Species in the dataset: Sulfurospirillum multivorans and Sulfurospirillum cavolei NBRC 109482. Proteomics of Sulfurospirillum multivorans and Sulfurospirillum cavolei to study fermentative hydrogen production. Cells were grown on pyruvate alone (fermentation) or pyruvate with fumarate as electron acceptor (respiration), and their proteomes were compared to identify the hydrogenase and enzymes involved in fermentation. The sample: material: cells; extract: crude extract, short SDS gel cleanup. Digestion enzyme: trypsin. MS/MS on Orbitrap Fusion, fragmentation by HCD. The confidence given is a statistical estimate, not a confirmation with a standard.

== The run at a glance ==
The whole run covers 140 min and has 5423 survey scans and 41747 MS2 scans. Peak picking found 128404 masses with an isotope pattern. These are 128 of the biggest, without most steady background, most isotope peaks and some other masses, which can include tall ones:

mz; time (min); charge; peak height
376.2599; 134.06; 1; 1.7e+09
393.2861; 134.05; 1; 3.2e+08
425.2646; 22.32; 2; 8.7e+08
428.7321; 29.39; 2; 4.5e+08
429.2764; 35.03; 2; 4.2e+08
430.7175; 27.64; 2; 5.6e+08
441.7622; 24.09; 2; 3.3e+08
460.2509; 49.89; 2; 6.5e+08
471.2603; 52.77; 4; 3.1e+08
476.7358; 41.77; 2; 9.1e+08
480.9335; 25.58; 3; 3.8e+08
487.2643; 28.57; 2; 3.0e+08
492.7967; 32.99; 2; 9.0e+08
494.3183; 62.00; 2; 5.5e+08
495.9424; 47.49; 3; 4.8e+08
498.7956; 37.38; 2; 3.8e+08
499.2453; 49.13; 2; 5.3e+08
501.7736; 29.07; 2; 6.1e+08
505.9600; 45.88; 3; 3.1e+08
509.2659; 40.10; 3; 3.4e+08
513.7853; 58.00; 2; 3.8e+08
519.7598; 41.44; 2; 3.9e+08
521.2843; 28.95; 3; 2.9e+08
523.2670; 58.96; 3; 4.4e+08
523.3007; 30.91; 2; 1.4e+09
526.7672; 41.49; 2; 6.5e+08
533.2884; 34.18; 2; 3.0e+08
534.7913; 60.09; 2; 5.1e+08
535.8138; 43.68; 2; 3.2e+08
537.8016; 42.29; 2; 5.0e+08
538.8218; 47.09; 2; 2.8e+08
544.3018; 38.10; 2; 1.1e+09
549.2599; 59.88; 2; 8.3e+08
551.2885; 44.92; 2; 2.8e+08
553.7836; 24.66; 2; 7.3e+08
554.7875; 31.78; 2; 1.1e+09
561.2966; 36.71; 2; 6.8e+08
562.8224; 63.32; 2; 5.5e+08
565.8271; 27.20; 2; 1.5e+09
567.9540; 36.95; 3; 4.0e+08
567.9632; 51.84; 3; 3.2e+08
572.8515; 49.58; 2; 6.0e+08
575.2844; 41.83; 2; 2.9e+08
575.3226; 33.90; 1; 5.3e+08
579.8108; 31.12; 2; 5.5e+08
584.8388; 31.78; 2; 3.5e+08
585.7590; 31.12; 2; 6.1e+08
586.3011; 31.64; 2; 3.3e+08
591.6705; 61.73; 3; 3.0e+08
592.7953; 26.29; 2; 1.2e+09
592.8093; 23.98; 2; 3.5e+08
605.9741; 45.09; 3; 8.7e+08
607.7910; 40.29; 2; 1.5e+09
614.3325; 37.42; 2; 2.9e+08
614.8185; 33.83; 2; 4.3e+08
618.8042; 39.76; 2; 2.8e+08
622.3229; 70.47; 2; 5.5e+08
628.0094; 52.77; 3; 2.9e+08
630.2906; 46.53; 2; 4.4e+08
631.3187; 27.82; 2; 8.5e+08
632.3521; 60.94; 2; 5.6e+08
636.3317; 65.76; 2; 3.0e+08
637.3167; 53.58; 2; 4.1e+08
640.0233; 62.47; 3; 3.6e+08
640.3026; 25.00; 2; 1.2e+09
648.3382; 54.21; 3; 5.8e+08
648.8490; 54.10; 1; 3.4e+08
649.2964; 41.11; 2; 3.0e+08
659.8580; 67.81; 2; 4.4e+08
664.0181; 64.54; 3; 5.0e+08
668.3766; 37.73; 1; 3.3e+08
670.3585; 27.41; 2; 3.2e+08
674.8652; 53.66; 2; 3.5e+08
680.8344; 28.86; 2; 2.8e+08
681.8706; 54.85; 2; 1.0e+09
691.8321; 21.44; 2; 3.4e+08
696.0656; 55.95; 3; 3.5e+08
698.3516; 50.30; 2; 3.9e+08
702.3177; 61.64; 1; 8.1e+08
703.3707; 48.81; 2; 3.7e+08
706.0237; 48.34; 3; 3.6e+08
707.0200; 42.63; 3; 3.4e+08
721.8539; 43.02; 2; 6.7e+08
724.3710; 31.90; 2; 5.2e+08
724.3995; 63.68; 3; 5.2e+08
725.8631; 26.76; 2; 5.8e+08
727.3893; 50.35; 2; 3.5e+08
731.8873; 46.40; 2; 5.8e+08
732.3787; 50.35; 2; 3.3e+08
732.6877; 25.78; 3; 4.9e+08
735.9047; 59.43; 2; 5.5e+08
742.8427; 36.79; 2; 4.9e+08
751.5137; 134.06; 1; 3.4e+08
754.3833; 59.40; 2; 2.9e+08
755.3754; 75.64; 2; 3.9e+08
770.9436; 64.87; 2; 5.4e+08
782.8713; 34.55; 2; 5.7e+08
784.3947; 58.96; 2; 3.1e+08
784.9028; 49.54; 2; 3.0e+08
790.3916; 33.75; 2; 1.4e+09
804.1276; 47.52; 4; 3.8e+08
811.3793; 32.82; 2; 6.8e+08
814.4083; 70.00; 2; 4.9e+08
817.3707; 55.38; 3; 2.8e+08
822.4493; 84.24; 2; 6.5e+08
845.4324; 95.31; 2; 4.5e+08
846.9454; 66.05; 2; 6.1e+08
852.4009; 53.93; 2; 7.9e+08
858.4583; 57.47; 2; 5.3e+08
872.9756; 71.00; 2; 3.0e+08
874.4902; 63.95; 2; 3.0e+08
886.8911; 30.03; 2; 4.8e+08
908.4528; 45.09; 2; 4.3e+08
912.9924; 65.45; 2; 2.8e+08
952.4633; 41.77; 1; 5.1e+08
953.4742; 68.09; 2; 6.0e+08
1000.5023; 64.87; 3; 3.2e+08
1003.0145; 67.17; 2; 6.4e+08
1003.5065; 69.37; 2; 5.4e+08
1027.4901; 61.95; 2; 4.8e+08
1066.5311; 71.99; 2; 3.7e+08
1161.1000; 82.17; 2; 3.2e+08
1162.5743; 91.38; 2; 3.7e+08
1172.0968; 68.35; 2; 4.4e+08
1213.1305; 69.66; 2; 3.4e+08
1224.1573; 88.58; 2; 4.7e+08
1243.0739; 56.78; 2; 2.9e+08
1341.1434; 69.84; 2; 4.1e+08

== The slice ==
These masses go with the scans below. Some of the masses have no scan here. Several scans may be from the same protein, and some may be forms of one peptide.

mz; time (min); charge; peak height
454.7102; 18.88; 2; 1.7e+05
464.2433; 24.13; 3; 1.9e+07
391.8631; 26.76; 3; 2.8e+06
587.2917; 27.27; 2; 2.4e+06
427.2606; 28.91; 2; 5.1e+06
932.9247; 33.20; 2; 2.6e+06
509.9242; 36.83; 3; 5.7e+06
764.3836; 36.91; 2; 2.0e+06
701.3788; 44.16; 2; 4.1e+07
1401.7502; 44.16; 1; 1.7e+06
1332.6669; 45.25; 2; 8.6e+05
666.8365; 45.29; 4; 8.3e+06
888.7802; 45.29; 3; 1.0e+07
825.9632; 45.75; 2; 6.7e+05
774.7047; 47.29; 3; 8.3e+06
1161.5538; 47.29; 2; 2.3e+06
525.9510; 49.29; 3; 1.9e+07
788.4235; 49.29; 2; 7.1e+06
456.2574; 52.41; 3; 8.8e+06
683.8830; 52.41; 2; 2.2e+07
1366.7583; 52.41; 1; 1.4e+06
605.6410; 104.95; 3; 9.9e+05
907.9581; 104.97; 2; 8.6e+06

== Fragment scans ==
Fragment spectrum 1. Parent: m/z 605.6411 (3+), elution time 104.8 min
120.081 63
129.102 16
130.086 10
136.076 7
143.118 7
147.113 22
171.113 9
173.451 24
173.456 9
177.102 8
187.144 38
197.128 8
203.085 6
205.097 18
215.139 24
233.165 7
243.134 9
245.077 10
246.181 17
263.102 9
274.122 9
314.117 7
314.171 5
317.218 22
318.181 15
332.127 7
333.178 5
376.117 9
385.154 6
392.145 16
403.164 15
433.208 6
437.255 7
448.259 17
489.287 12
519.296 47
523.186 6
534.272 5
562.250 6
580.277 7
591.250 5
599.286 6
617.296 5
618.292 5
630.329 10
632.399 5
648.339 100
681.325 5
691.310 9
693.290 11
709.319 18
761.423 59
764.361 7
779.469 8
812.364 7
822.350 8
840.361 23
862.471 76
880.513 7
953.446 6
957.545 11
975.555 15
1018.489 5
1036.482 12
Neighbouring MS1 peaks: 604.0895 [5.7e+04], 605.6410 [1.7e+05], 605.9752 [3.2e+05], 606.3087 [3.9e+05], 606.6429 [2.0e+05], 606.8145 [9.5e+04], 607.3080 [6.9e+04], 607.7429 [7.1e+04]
First choice: FGLFDEMLTLEAMAVK (confidence 99%)
From: Membrane protein (SMUL_1253, A0AA86ALM7)
Marked peaks: {"120.081": "imm. F", "129.102": "y1-18", "130.086": "y1-17", "143.118": "int. GL-28", "147.113": "y1", "171.113": "int. GL", "177.102": "a2", "187.144": "int. LT-28", "197.128": "int. LT-18", "203.085": "int. AM", "205.097": "b2", "215.139": "int. LT", "243.134": "int. LE", "245.077": "int. DE", "246.181": "y2", "263.102": "int. FD", "274.122": "int. AMA", "314.117": "int. EAM-18", "314.171": "int. LEA", "317.218": "y3", "318.181": "b3", "332.127": "int. EAM", "376.117": "int. DEM", "392.145": "int. FDE", "403.164": "int. EAMA", "433.208": "int. GLFD", "448.259": "y4", "519.296": "y5", "523.186": "int. FDEM", "580.277": "b5", "630.329": "y6-18", "648.339": "y6", "681.325": "a6", "691.310": "b6-18", "709.319": "b6", "761.423": "y7", "812.364": "a7", "822.350": "b7-18", "840.361": "b7", "862.471": "y8", "953.446": "b8", "957.545": "y9-18", "975.555": "y9", "1036.482": "b9-18"}

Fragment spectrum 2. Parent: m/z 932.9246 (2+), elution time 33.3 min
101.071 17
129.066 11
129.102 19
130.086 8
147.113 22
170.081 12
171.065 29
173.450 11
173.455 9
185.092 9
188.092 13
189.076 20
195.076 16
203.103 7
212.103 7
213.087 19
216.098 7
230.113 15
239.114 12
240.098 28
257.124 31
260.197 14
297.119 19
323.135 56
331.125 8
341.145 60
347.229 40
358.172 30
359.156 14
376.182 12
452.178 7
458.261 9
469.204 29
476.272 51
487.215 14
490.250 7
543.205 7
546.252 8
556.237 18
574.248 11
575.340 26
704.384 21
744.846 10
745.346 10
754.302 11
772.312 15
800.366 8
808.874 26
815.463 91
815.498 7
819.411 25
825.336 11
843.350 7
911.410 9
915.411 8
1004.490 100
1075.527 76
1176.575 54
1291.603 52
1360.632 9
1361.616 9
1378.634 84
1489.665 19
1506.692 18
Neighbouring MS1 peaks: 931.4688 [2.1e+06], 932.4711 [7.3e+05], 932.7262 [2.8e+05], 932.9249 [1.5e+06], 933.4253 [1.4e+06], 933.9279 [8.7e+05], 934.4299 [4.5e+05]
First choice: ETQQSDTAANDEVESLK (confidence 99%)
From: Membrane protein (SMUL_1253, A0AA86ALM7)
Marked peaks: {"101.071": "imm. Q", "129.102": "y1-18", "130.086": "y1-17", "147.113": "y1", "203.103": "a2", "212.103": "int. TQ-18", "213.087": "b2-18", "216.098": "int. QS", "230.113": "int. TQ", "257.124": "int. QQ", "260.197": "y2", "331.125": "int. QSD", "341.145": "b3-18", "347.229": "y3", "358.172": "int. TQQ", "359.156": "b3", "458.261": "y4-18", "469.204": "b4-18", "476.272": "y4", "487.215": "b4", "546.252": "a5", "556.237": "b5-18", "574.248": "b5", "575.340": "y5", "704.384": "y6", "744.846": "y14-18^2", "745.346": "y14-18^2 13C", "772.312": "b7-18", "808.874": "y15-18^2", "819.411": "y7", "843.350": "b8-18", "1004.490": "y9", "1075.527": "y10", "1176.575": "y11", "1291.603": "y12", "1360.632": "y13-18", "1361.616": "y13-17", "1378.634": "y13", "1489.665": "y14-17", "1506.692": "y14"}

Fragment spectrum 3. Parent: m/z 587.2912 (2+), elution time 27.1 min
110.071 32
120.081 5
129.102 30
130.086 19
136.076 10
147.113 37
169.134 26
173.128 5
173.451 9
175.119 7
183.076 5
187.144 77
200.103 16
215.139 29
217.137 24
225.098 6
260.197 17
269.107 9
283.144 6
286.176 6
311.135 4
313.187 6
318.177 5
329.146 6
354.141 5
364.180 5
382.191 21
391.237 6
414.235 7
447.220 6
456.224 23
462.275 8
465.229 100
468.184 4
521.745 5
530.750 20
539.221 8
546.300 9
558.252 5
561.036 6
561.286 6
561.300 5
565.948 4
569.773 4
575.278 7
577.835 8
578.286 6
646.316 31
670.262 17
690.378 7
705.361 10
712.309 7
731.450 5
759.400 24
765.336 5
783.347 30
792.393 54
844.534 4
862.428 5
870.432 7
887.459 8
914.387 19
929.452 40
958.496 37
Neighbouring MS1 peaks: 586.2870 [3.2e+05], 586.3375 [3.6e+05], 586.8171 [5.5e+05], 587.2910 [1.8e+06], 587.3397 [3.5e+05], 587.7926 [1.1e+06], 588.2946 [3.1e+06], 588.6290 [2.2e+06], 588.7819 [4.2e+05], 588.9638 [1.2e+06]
First choice: LMHSNEAMLK (confidence 99%)
From: Membrane protein (SMUL_1253, A0AA86ALM7)
Marked peaks: {"110.071": "imm. H", "129.102": "y1-18", "130.086": "y1-17", "147.113": "y1", "217.137": "a2", "225.098": "int. HS", "260.197": "y2", "269.107": "int. MH", "364.180": "b3-18", "382.191": "b3", "391.237": "y3", "456.224": "y8-18^2", "462.275": "y4", "465.229": "y8^2", "468.184": "int. HSNE", "521.745": "y9-18^2", "530.750": "y9^2", "578.286": "parent-18^2", "705.361": "y6", "712.309": "b6", "765.336": "b7-18", "783.347": "b7", "792.393": "y7", "914.387": "b8", "929.452": "y8"}
Further peaks fit a co-eluting peptide: TIAQIAQENGK/2 at m/z 586.82, with b2 215.139, b3 286.176, y3 318.177, b4 414.235, y4 447.220, y5 575.278, y6 646.316, y7 759.400, y8 887.459, y9 958.496

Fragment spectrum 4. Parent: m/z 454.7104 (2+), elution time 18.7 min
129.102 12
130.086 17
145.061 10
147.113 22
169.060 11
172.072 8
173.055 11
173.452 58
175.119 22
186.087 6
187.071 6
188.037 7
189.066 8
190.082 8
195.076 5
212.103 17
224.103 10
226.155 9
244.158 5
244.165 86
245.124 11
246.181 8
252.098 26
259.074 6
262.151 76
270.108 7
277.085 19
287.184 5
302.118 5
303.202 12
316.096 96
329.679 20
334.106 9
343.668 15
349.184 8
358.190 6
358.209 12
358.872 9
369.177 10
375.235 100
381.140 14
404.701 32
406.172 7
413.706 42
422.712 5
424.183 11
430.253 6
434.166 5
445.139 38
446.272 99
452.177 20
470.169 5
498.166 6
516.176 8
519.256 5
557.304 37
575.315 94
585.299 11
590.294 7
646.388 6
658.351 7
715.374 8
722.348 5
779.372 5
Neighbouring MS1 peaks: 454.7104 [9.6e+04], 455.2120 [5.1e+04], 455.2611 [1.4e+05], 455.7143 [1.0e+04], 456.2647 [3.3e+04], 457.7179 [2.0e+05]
First choice: EGM[Oxidation]EALSR (confidence 99%)
From: Membrane protein (SMUL_1253, A0AA86ALM7)
Marked peaks: {"169.060": "b2-18", "175.119": "y1", "187.071": "b2", "245.124": "y2-17", "259.074": "int. M[Oxidation]E-18", "262.151": "y2", "270.108": "b3-64", "277.085": "int. M[Oxidation]E", "316.096": "b3-18", "334.106": "b3", "358.209": "y3-17", "375.235": "y3", "422.712": "parent-64^2", "445.139": "b4-18", "446.272": "y4", "516.176": "b5-18", "557.304": "y5-18", "575.315": "y5", "658.351": "y6-64", "715.374": "y7-64", "722.348": "y6", "779.372": "y7"}

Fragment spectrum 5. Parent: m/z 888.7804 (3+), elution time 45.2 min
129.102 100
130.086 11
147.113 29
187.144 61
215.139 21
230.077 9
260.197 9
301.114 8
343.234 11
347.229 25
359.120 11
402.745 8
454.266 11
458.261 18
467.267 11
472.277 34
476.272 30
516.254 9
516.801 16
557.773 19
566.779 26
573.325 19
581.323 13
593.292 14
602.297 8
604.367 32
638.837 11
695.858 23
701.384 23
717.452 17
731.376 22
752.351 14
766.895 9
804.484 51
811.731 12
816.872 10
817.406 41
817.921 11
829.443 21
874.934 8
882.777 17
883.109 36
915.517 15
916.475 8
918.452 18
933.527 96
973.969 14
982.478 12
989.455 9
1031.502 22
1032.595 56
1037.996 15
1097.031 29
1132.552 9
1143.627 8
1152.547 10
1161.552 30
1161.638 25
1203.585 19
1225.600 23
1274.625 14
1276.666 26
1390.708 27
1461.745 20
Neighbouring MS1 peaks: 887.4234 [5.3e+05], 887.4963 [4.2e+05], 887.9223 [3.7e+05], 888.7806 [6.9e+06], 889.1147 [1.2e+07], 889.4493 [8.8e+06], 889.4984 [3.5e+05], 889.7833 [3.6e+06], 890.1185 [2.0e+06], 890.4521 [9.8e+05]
Compared with scan 2, this peptide measures about 799.48 Da heavier. The peaks in common include scan 2's y1, y2, y3 and y4.
First choice: TLKETQQSDTAANDEVESLKESLK (confidence 99%)
From: Membrane protein (SMUL_1253, A0AA86ALM7)
Marked peaks: {"129.102": "y1-18", "130.086": "y1-17", "147.113": "y1", "187.144": "a2", "215.139": "b2", "230.077": "int. ND", "260.197": "y2", "301.114": "int. AND", "343.234": "b3", "347.229": "y3", "359.120": "int. NDE", "402.745": "y7^2", "454.266": "b4-18", "458.261": "y4-18", "467.267": "y8^2", "472.277": "b4", "476.272": "y4", "516.254": "b9^2", "516.801": "y9^2", "557.773": "b10-18^2", "566.779": "b10^2", "573.325": "b5", "581.323": "y10^2", "593.292": "b11-18^2", "602.297": "b11^2", "604.367": "y5", "638.837": "y11^2", "695.858": "y12^2", "701.384": "b6", "717.452": "y6", "731.376": "y13^2", "752.351": "b14^2", "766.895": "y14^2", "804.484": "y7", "816.872": "b15^2", "817.406": "y22^3", "829.443": "b7", "874.934": "y16^2", "882.777": "parent-18^3", "883.109": "parent-17^3", "915.517": "y8-18", "916.475": "b8", "918.452": "y17^2", "933.527": "y8", "973.969": "y18-17^2", "982.478": "y18^2", "1031.502": "b9", "1032.595": "y9", "1037.996": "y19-17^2", "1097.031": "y20^2", "1132.552": "b10", "1143.627": "y10-18", "1152.547": "y21-18^2", "1161.552": "y21^2", "1161.638": "y10", "1203.585": "b11", "1225.600": "y22^2", "1274.625": "b12", "1276.666": "y11", "1390.708": "y12", "1461.745": "y13"}

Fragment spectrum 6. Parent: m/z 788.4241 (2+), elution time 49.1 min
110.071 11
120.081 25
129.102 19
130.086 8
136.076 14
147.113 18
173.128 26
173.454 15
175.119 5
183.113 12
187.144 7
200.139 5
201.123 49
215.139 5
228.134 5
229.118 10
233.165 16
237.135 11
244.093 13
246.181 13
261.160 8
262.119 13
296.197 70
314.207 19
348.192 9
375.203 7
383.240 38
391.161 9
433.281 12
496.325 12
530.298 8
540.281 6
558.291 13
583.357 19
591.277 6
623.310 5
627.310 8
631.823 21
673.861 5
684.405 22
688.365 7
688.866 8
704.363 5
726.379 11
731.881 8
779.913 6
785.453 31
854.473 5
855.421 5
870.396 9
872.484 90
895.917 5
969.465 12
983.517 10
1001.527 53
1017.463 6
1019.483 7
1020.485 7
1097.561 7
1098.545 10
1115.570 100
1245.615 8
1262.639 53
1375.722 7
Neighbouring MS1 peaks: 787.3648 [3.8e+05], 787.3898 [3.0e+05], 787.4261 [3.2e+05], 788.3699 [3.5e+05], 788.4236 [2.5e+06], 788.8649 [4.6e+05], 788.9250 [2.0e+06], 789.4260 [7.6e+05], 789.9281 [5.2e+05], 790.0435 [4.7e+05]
First choice: LSLFNESTTSLHVK (confidence 99%)
From: Membrane protein (SMUL_1253, A0AA86ALM7)
Marked peaks: {"110.071": "imm. H", "120.081": "imm. F", "129.102": "y1-18", "130.086": "y1-17", "147.113": "y1", "173.128": "a2", "183.113": "b2-18", "201.123": "b2", "233.165": "int. LF-28", "237.135": "int. HV", "244.093": "int. NE", "246.181": "y2", "261.160": "int. LF", "262.119": "int. FN", "296.197": "b3-18", "314.207": "b3", "348.192": "int. SLF", "375.203": "int. LFN", "383.240": "y3", "391.161": "int. FNE", "496.325": "y4", "558.291": "y10^2", "583.357": "y5", "623.310": "y11-17^2", "631.823": "y11^2", "684.405": "y6", "688.365": "y12^2", "688.866": "y12^2 13C", "704.363": "b6", "731.881": "y13^2", "779.913": "parent-17^2", "785.453": "y7", "854.473": "y8-18", "872.484": "y8", "983.517": "y9-18", "1001.527": "y9", "1097.561": "y10-18", "1098.545": "y10-17", "1115.570": "y10", "1245.615": "y11-17", "1262.639": "y11", "1375.722": "y12"}

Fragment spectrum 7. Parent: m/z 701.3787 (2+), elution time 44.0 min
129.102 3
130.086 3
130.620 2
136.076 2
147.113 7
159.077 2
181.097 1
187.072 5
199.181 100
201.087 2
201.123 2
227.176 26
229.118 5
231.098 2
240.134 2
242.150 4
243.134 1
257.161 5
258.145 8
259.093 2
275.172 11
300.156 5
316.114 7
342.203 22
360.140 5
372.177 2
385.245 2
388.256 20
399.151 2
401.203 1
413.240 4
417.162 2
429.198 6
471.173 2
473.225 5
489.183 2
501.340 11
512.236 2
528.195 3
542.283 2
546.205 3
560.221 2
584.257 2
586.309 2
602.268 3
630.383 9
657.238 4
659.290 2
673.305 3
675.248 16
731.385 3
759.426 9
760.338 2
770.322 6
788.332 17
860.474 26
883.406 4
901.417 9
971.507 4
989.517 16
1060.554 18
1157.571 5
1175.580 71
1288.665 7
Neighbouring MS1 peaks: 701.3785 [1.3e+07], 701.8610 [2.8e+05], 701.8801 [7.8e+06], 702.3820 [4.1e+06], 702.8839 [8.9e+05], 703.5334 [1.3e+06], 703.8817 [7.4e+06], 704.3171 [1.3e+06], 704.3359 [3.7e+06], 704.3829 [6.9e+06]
First choice: IIDAETEEIIQK (confidence 99%)
From: Membrane protein (SMUL_1253, A0AA86ALM7)
Marked peaks: {"129.102": "y1-18", "130.086": "y1-17", "147.113": "y1", "159.077": "int. DA-28", "187.072": "int. DA", "199.181": "a2", "201.087": "int. AE", "201.123": "int. ID-28", "227.176": "b2", "229.118": "int. ID", "231.098": "int. ET", "242.150": "int. IQ", "243.134": "int. EI", "257.161": "y2-18", "258.145": "y2-17", "259.093": "int. EE", "275.172": "y2", "300.156": "int. IDA", "316.114": "int. DAE", "342.203": "b3", "360.140": "int. ETE", "372.177": "int. EEI", "385.245": "a4", "388.256": "y3", "413.240": "b4", "417.162": "int. DAET", "429.198": "int. IDAE", "473.225": "int. TEEI", "489.183": "int. ETEE", "501.340": "y4", "542.283": "b5", "630.383": "y5", "759.426": "y6", "860.474": "y7", "883.406": "b8-18", "901.417": "b8", "971.507": "y8-18", "989.517": "y8", "1060.554": "y9", "1157.571": "y10-18", "1175.580": "y10", "1288.665": "y11"}

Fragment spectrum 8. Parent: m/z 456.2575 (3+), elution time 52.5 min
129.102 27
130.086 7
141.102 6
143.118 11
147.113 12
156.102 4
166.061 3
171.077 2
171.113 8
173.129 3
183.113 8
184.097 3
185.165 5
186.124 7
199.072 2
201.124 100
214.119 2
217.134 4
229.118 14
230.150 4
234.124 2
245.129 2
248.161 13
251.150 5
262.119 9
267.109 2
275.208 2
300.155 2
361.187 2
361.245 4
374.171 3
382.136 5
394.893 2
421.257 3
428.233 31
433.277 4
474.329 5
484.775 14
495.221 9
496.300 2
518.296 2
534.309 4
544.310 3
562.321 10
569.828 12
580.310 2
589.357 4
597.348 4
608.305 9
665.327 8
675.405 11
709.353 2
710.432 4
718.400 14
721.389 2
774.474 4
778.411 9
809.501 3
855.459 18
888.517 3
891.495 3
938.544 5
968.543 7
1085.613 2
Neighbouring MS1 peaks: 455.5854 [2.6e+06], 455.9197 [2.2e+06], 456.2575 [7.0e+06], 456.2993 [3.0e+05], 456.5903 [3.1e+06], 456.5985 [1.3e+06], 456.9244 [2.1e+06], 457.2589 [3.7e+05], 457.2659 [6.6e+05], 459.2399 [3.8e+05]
First choice: DLAVIHEDILTK (confidence 99%)
From: Membrane protein (SMUL_1253, A0AA86ALM7)
Marked peaks: {"129.102": "y1-18", "130.086": "y1-17", "143.118": "int. AV-28", "147.113": "y1", "171.113": "int. AV", "201.124": "a2", "229.118": "b2", "230.150": "y2-18", "248.161": "y2", "251.150": "int. IH", "267.109": "int. HE", "300.155": "b3", "361.245": "y3", "382.136": "int. HED", "421.257": "int. AVIH", "428.233": "y7^2", "474.329": "y4", "484.775": "y8^2", "495.221": "int. IHED", "534.309": "y9^2", "569.828": "y10^2", "589.357": "y5", "718.400": "y6", "778.411": "b7", "855.459": "y7", "968.543": "y8"}
Further peaks fit a co-eluting peptide: GKPFEVLTHLAR/3 at m/z 456.60, with b2 186.124, y4 496.300, y5 597.348, y6 710.432, y7 809.501, y8 938.544, y9 1085.613

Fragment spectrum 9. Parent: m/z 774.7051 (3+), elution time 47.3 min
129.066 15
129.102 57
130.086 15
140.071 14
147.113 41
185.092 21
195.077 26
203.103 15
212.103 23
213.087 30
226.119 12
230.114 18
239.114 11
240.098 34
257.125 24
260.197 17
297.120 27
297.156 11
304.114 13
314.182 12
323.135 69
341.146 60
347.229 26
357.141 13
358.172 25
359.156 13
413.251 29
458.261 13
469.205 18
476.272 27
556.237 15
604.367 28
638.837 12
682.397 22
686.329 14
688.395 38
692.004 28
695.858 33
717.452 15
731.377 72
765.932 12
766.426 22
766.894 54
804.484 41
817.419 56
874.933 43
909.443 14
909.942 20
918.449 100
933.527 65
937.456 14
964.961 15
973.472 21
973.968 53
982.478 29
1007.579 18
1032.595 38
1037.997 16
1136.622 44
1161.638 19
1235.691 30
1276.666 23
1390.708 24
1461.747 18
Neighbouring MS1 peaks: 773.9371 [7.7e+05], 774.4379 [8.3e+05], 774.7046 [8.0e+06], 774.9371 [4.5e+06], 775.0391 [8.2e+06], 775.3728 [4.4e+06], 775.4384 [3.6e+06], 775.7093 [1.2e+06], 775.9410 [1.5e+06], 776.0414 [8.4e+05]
Against scan 5, the neutral mass is about 342.23 Da lighter. Recurring here: that scan's y12, y12^2, y13, y13^2, y14^2, y16^2, y17^2 and y18^2. Shifted by that mass: scan 5's b6 to 359.156 (b3 here).
First choice: ETQQSDTAANDEVESLKESLK (confidence 99%)
From: Membrane protein (SMUL_1253, A0AA86ALM7)
Marked peaks: {"129.102": "y1-18", "130.086": "y1-17", "147.113": "y1", "203.103": "a2", "212.103": "int. TQ-18", "213.087": "b2-18", "230.114": "int. TQ", "257.125": "int. QQ", "260.197": "y2", "304.114": "int. SDT", "341.146": "b3-18", "347.229": "y3", "358.172": "int. TQQ", "359.156": "b3", "458.261": "y4-18", "469.205": "b4-18", "476.272": "y4", "556.237": "b5-18", "604.367": "y5", "638.837": "y11^2", "695.858": "y12^2", "717.452": "y6", "731.377": "y13^2", "766.894": "y14^2", "804.484": "y7", "817.419": "y15^2", "874.933": "y16^2", "909.443": "y17-18^2", "909.942": "y17-17^2", "918.449": "y17^2", "933.527": "y8", "973.472": "y18-18^2", "973.968": "y18-17^2", "982.478": "y18^2", "1032.595": "y9", "1037.997": "y19-17^2", "1161.638": "y10", "1276.666": "y11", "1390.708": "y12", "1461.747": "y13"}
Further peaks fit a co-eluting peptide: ANKVETLEKEFIK/2 at m/z 774.94, with b3 314.182, b4 413.251, y8 1007.579, y9 1136.622, y10 1235.691

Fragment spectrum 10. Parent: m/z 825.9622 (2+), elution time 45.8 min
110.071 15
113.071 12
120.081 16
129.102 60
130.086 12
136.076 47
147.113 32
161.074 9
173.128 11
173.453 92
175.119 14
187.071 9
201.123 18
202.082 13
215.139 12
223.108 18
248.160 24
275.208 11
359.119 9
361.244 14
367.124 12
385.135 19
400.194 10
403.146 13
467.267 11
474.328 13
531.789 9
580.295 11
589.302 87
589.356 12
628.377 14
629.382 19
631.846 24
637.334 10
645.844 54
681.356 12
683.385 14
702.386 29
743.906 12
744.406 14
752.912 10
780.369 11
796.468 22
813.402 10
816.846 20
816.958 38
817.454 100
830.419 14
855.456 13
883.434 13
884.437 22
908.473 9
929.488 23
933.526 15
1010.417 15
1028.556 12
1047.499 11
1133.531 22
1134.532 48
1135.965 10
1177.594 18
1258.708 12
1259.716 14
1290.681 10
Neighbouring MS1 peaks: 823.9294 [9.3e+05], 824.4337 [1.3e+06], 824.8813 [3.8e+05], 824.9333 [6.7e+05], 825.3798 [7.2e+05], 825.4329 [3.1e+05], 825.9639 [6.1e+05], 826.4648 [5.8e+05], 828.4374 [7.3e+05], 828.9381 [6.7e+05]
Relative to scan 8, this peptide measures about 284.16 Da heavier. Shared peaks include that scan's y1, y2, y3, y4, y5 and y7.
First choice: QRDLAVIHEDILTK (confidence 99%)
From: Membrane protein (SMUL_1253, A0AA86ALM7)
Marked peaks: {"110.071": "imm. H", "129.102": "y1-18", "130.086": "y1-17", "147.113": "y1", "215.139": "int. LT", "248.160": "y2", "361.244": "y3", "400.194": "b3", "467.267": "b8^2", "474.328": "y4", "531.789": "b9^2", "580.295": "b10-18^2", "589.302": "b10^2", "589.356": "y5", "637.334": "b11-17^2", "645.844": "b11^2", "683.385": "b6", "702.386": "b12^2", "743.906": "b13-18^2", "744.406": "b13-18^2 13C", "752.912": "b13^2", "796.468": "b7", "816.958": "parent-18^2", "817.454": "parent-17^2", "855.456": "y7", "933.526": "b8", "1177.594": "b10", "1290.681": "b11"}

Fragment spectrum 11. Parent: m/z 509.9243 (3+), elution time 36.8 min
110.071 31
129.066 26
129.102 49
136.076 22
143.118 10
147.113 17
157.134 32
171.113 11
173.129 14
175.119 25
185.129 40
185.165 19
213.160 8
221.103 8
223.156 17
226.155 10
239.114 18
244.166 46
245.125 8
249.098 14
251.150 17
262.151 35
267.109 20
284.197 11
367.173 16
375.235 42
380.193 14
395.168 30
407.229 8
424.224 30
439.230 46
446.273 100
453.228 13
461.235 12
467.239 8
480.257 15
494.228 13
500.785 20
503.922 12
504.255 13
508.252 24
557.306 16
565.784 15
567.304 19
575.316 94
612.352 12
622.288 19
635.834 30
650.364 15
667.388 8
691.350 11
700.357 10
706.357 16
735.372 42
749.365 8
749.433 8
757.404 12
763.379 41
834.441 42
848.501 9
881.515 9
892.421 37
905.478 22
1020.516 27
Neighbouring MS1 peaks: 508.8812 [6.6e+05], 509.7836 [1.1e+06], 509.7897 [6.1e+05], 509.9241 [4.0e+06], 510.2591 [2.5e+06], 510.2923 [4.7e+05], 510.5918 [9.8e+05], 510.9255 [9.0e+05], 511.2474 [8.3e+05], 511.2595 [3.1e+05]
Against scan 4, the neutral mass is about 619.34 Da heavier. The peaks in common include scan 4's y1, y2, y3, y4 and y5.
First choice: GAEHIKEGMEALSR (confidence 99%)
From: Membrane protein (SMUL_1253, A0AA86ALM7)
Marked peaks: {"110.071": "imm. H", "129.066": "b2", "175.119": "y1", "223.156": "int. HI-28", "239.114": "int. EH-28", "245.125": "y2-17", "249.098": "int. EH-18", "251.150": "int. HI", "262.151": "y2", "267.109": "int. EH", "367.173": "a4", "375.235": "y3", "380.193": "int. EHI", "395.168": "b4", "424.224": "y11^3", "446.273": "y4", "467.239": "y12^3", "480.257": "a5", "503.922": "parent-18^3", "504.255": "parent-17^3", "508.252": "b5", "557.306": "y5-18", "567.304": "y10^2", "575.316": "y5", "635.834": "y11^2", "691.350": "y12-18^2", "700.357": "y12^2", "706.357": "y6", "763.379": "y7", "892.421": "y8", "1020.516": "y9"}
Further peaks fit a co-eluting peptide: LAVLQSEMK/2 at m/z 509.78, with y1 147.113, b2 185.129, b3 284.197, y4 494.228, y5 622.288, y6 735.372, y7 834.441, y8 905.478

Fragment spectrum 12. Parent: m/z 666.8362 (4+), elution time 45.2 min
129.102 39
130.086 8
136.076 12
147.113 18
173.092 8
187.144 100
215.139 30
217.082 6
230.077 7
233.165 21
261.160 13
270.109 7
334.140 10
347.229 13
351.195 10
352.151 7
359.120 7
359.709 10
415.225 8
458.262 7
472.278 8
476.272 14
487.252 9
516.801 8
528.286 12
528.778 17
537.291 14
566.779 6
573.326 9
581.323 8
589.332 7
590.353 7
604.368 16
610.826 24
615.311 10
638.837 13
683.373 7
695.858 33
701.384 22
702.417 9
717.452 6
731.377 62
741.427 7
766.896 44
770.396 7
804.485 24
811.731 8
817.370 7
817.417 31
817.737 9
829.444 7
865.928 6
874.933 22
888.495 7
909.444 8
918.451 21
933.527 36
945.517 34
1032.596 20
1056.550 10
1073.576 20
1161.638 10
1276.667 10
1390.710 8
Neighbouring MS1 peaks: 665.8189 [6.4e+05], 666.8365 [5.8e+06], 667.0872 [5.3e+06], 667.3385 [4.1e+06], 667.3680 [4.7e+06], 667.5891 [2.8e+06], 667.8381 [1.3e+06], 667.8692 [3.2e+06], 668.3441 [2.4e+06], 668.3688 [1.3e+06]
Same neutral mass as scan 5, in a different charge state and at about the same time. Recurring here: that scan's y11, y11^2, y12, y12^2, y13^2, y14^2, y16^2 and y17^2.
First choice: TLKETQQSDTAANDEVESLKESLK (confidence 99%)
From: Membrane protein (SMUL_1253, A0AA86ALM7)
Marked peaks: {"129.102": "y1-18", "130.086": "y1-17", "147.113": "y1", "173.092": "int. TA", "187.144": "a2", "215.139": "b2", "217.082": "int. DT", "230.077": "int. ND", "347.229": "y3", "351.195": "b6^2", "359.120": "int. NDE", "415.225": "b7^2", "458.262": "y4-18", "472.278": "b4", "476.272": "y4", "487.252": "int. KETQ", "516.801": "y9^2", "566.779": "b10^2", "573.326": "b5", "581.323": "y10^2", "604.368": "y5", "638.837": "y11^2", "683.373": "b6-18", "695.858": "y12^2", "701.384": "b6", "717.452": "y6", "731.377": "y13^2", "766.896": "y14^2", "804.485": "y7", "817.417": "y15^2", "829.444": "b7", "865.928": "y16-18^2", "874.933": "y16^2", "909.444": "y17-18^2", "918.451": "y17^2", "933.527": "y8", "1032.596": "y9", "1161.638": "y10", "1276.667": "y11", "1390.710": "y12"}

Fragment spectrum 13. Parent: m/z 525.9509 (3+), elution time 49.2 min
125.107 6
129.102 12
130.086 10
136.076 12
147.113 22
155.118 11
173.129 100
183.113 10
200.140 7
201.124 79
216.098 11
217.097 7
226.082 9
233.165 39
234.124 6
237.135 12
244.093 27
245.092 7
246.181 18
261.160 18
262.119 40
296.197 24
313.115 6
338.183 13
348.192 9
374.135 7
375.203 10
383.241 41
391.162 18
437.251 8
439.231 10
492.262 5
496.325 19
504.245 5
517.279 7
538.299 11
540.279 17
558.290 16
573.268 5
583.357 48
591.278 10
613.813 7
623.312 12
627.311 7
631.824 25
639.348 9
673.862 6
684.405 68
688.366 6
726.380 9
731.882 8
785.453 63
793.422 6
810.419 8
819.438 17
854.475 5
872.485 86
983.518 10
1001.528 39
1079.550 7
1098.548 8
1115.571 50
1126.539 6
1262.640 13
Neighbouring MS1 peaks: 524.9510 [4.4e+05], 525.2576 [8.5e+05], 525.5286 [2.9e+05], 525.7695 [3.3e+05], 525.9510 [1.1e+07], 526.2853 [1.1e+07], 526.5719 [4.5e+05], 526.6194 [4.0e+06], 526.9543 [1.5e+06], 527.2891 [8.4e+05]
The same neutral mass as scan 6, at another charge and at about the same time. Recurring here: scan 6's y8, y9, y10, y10^2, y11, y11^2, y12^2 and y13^2.
First choice: LSLFNESTTSLHVK (confidence 99%)
From: Membrane protein (SMUL_1253, A0AA86ALM7)
Marked peaks: {"129.102": "y1-18", "130.086": "y1-17", "147.113": "y1", "173.129": "a2", "183.113": "b2-18", "201.124": "b2", "216.098": "int. NE-28", "226.082": "int. NE-18", "233.165": "int. LF-28", "234.124": "int. FN-28", "237.135": "int. HV", "244.093": "int. NE", "246.181": "y2", "261.160": "int. LF", "262.119": "int. FN", "296.197": "b3-18", "338.183": "int. SLH", "348.192": "int. SLF", "375.203": "int. LFN", "383.241": "y3", "391.162": "int. FNE", "437.251": "int. SLHV", "439.231": "int. TSLH", "492.262": "y9-18^2", "496.325": "y4", "504.245": "int. LFNE", "558.290": "y10^2", "583.357": "y5", "623.312": "y11-17^2", "631.824": "y11^2", "684.405": "y6", "688.366": "y12^2", "731.882": "y13^2", "785.453": "y7", "854.475": "y8-18", "872.485": "y8", "983.518": "y9-18", "1001.528": "y9", "1098.548": "y10-17", "1115.571": "y10", "1262.640": "y11"}

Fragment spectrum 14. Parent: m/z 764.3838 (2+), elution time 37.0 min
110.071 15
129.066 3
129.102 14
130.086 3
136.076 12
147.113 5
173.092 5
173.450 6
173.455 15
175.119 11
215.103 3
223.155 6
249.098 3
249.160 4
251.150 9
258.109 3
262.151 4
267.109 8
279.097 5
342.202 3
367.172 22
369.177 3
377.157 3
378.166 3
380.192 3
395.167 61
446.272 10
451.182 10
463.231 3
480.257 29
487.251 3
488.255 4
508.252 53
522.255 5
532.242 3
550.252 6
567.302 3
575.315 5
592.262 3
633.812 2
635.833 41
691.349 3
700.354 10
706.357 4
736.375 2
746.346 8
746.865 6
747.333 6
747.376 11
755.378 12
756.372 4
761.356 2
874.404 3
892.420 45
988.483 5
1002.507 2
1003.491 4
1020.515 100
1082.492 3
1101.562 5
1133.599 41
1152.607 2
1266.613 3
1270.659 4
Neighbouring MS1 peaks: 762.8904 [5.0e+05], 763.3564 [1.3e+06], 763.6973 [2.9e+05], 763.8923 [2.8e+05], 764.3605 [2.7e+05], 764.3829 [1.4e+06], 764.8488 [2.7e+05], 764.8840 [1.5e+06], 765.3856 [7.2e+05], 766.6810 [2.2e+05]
The same neutral mass as scan 11, at another charge and at about the same time. The peaks in common include scan 11's y4, y5, y6, y8, y9, y10^2, y11^2 and y12^2.
First choice: GAEHIKEGMEALSR (confidence 99%)
From: Membrane protein (SMUL_1253, A0AA86ALM7)
Marked peaks: {"110.071": "imm. H", "129.066": "b2", "175.119": "y1", "223.155": "int. HI-28", "249.098": "int. EH-18", "251.150": "int. HI", "258.109": "b3", "262.151": "y2", "267.109": "int. EH", "367.172": "a4", "377.157": "b4-18", "380.192": "int. EHI", "395.167": "b4", "446.272": "y4", "480.257": "a5", "508.252": "b5", "567.302": "y10^2", "575.315": "y5", "633.812": "b12^2", "635.833": "y11^2", "691.349": "y12-18^2", "700.354": "y12^2", "706.357": "y6", "746.346": "y7-17", "747.376": "b7-18", "755.378": "parent-18^2", "874.404": "y8-18", "892.420": "y8", "1002.507": "y9-18", "1003.491": "y9-17", "1020.515": "y9", "1082.492": "b10", "1133.599": "y10", "1266.613": "b12", "1270.659": "y11"}

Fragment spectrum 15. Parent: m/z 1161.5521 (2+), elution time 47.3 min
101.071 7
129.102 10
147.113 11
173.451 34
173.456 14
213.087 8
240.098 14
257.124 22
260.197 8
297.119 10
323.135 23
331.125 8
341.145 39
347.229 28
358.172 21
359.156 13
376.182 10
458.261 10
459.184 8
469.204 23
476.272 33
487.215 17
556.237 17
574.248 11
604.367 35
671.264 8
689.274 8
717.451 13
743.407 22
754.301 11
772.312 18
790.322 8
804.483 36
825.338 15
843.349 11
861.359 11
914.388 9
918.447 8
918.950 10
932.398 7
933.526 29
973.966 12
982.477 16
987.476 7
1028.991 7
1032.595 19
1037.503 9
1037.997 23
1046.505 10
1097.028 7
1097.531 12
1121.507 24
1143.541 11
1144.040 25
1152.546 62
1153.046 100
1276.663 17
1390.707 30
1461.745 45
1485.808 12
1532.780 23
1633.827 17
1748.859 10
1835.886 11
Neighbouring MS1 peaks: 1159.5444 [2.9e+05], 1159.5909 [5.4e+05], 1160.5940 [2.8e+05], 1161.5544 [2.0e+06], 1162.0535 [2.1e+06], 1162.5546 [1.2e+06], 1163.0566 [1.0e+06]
The same neutral mass as scan 9, at another charge and at about the same time. The peaks in common include scan 9's y7, y8, y9, y11, y12, y13, y17^2 and y18^2.
First choice: ETQQSDTAANDEVESLKESLK (confidence 99%)
From: Membrane protein (SMUL_1253, A0AA86ALM7)
Marked peaks: {"101.071": "imm. Q", "129.102": "y1-18", "147.113": "y1", "213.087": "b2-18", "257.124": "int. QQ", "260.197": "y2", "331.125": "int. QSD", "341.145": "b3-18", "347.229": "y3", "358.172": "int. TQQ", "359.156": "b3", "458.261": "y4-18", "459.184": "int. QQSD", "469.204": "b4-18", "476.272": "y4", "487.215": "b4", "556.237": "b5-18", "574.248": "b5", "604.367": "y5", "671.264": "b6-18", "689.274": "b6", "717.451": "y6", "772.312": "b7-18", "790.322": "b7", "804.483": "y7", "843.349": "b8-18", "861.359": "b8", "914.388": "b9-18", "918.447": "y17^2", "918.950": "y17^2 13C", "932.398": "b9", "933.526": "y8", "973.966": "y18-17^2", "982.477": "y18^2", "1032.595": "y9", "1037.503": "y19-18^2", "1037.997": "y19-17^2", "1046.505": "y19^2", "1097.028": "y20^2", "1097.531": "y20^2 13C", "1152.546": "parent-18^2", "1153.046": "parent-17^2", "1276.663": "y11", "1390.707": "y12", "1461.745": "y13", "1532.780": "y14", "1633.827": "y15", "1748.859": "y16", "1835.886": "y17"}

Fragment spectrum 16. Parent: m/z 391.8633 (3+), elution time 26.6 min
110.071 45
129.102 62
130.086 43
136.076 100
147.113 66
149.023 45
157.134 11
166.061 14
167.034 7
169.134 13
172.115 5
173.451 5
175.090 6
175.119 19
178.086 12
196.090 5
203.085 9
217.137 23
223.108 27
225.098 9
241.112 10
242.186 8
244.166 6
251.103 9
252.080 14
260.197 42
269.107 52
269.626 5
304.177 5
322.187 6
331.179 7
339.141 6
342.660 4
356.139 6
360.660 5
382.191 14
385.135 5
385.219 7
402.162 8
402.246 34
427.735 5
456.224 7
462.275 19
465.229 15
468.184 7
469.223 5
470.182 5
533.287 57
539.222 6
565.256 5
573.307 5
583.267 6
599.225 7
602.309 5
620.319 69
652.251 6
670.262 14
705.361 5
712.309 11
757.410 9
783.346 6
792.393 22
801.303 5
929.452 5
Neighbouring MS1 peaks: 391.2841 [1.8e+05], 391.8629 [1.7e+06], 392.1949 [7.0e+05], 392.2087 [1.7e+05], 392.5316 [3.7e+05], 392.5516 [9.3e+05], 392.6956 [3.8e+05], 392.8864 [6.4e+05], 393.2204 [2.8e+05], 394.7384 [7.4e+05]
Same neutral mass as scan 3, at another charge and at about the same time. The peaks in common include scan 3's b7, y1, y2, y4, y6, y7, y8 and y8^2.
First choice: LMHSNEAMLK (confidence 99%)
From: Membrane protein (SMUL_1253, A0AA86ALM7)
Marked peaks: {"110.071": "imm. H", "129.102": "y1-18", "130.086": "y1-17", "147.113": "y1", "217.137": "a2", "242.186": "y2-18", "260.197": "y2", "339.141": "int. HSN", "356.139": "int. MHS", "382.191": "b3", "402.162": "int. SNEA", "456.224": "y8-18^2", "462.275": "y4", "465.229": "y8^2", "468.184": "int. HSNE", "469.223": "b4", "470.182": "int. MHSN", "565.256": "b5-18", "573.307": "y5-18", "583.267": "b5", "705.361": "y6", "712.309": "b6", "783.346": "b7", "792.393": "y7", "929.452": "y8"}

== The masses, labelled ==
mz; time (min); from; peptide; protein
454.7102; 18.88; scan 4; EGM[Oxidation]EALSR; Membrane protein (A0AA86ALM7)
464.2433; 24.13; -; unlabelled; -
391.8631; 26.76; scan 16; LMHSNEAMLK; Membrane protein (A0AA86ALM7)
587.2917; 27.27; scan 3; LMHSNEAMLK; Membrane protein (A0AA86ALM7)
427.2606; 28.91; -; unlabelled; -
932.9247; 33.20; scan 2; ETQQSDTAANDEVESLK; Membrane protein (A0AA86ALM7)
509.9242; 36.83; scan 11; GAEHIKEGMEALSR; Membrane protein (A0AA86ALM7)
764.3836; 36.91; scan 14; GAEHIKEGMEALSR; Membrane protein (A0AA86ALM7)
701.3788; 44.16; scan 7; IIDAETEEIIQK; Membrane protein (A0AA86ALM7)
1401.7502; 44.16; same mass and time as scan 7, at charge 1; IIDAETEEIIQK; Membrane protein (A0AA86ALM7)
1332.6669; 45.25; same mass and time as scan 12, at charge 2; TLKETQQSDTAANDEVESLKESLK; Membrane protein (A0AA86ALM7)
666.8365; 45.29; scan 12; TLKETQQSDTAANDEVESLKESLK; Membrane protein (A0AA86ALM7)
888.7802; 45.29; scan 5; TLKETQQSDTAANDEVESLKESLK; Membrane protein (A0AA86ALM7)
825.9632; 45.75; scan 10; QRDLAVIHEDILTK; Membrane protein (A0AA86ALM7)
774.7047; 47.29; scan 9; ETQQSDTAANDEVESLKESLK; Membrane protein (A0AA86ALM7)
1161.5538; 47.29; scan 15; ETQQSDTAANDEVESLKESLK; Membrane protein (A0AA86ALM7)
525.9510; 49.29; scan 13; LSLFNESTTSLHVK; Membrane protein (A0AA86ALM7)
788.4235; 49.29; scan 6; LSLFNESTTSLHVK; Membrane protein (A0AA86ALM7)
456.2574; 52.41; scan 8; DLAVIHEDILTK; Membrane protein (A0AA86ALM7)
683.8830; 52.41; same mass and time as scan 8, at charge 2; DLAVIHEDILTK; Membrane protein (A0AA86ALM7)
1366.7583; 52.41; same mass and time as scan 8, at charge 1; DLAVIHEDILTK; Membrane protein (A0AA86ALM7)
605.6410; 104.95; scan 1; FGLFDEMLTLEAMAVK; Membrane protein (A0AA86ALM7)
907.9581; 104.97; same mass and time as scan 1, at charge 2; FGLFDEMLTLEAMAVK; Membrane protein (A0AA86ALM7)

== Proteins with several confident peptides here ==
- Scans 1, 2, 3, 4, 5, 6, 7, 8, 9, 10, 11, 12, 13, 14, 15 and 16: 11 peptides of Membrane protein (SMUL_1253, A0AA86ALM7). These scans cover residues 277-292, 294-307, 312-349 and 357-392 of its 397 residues.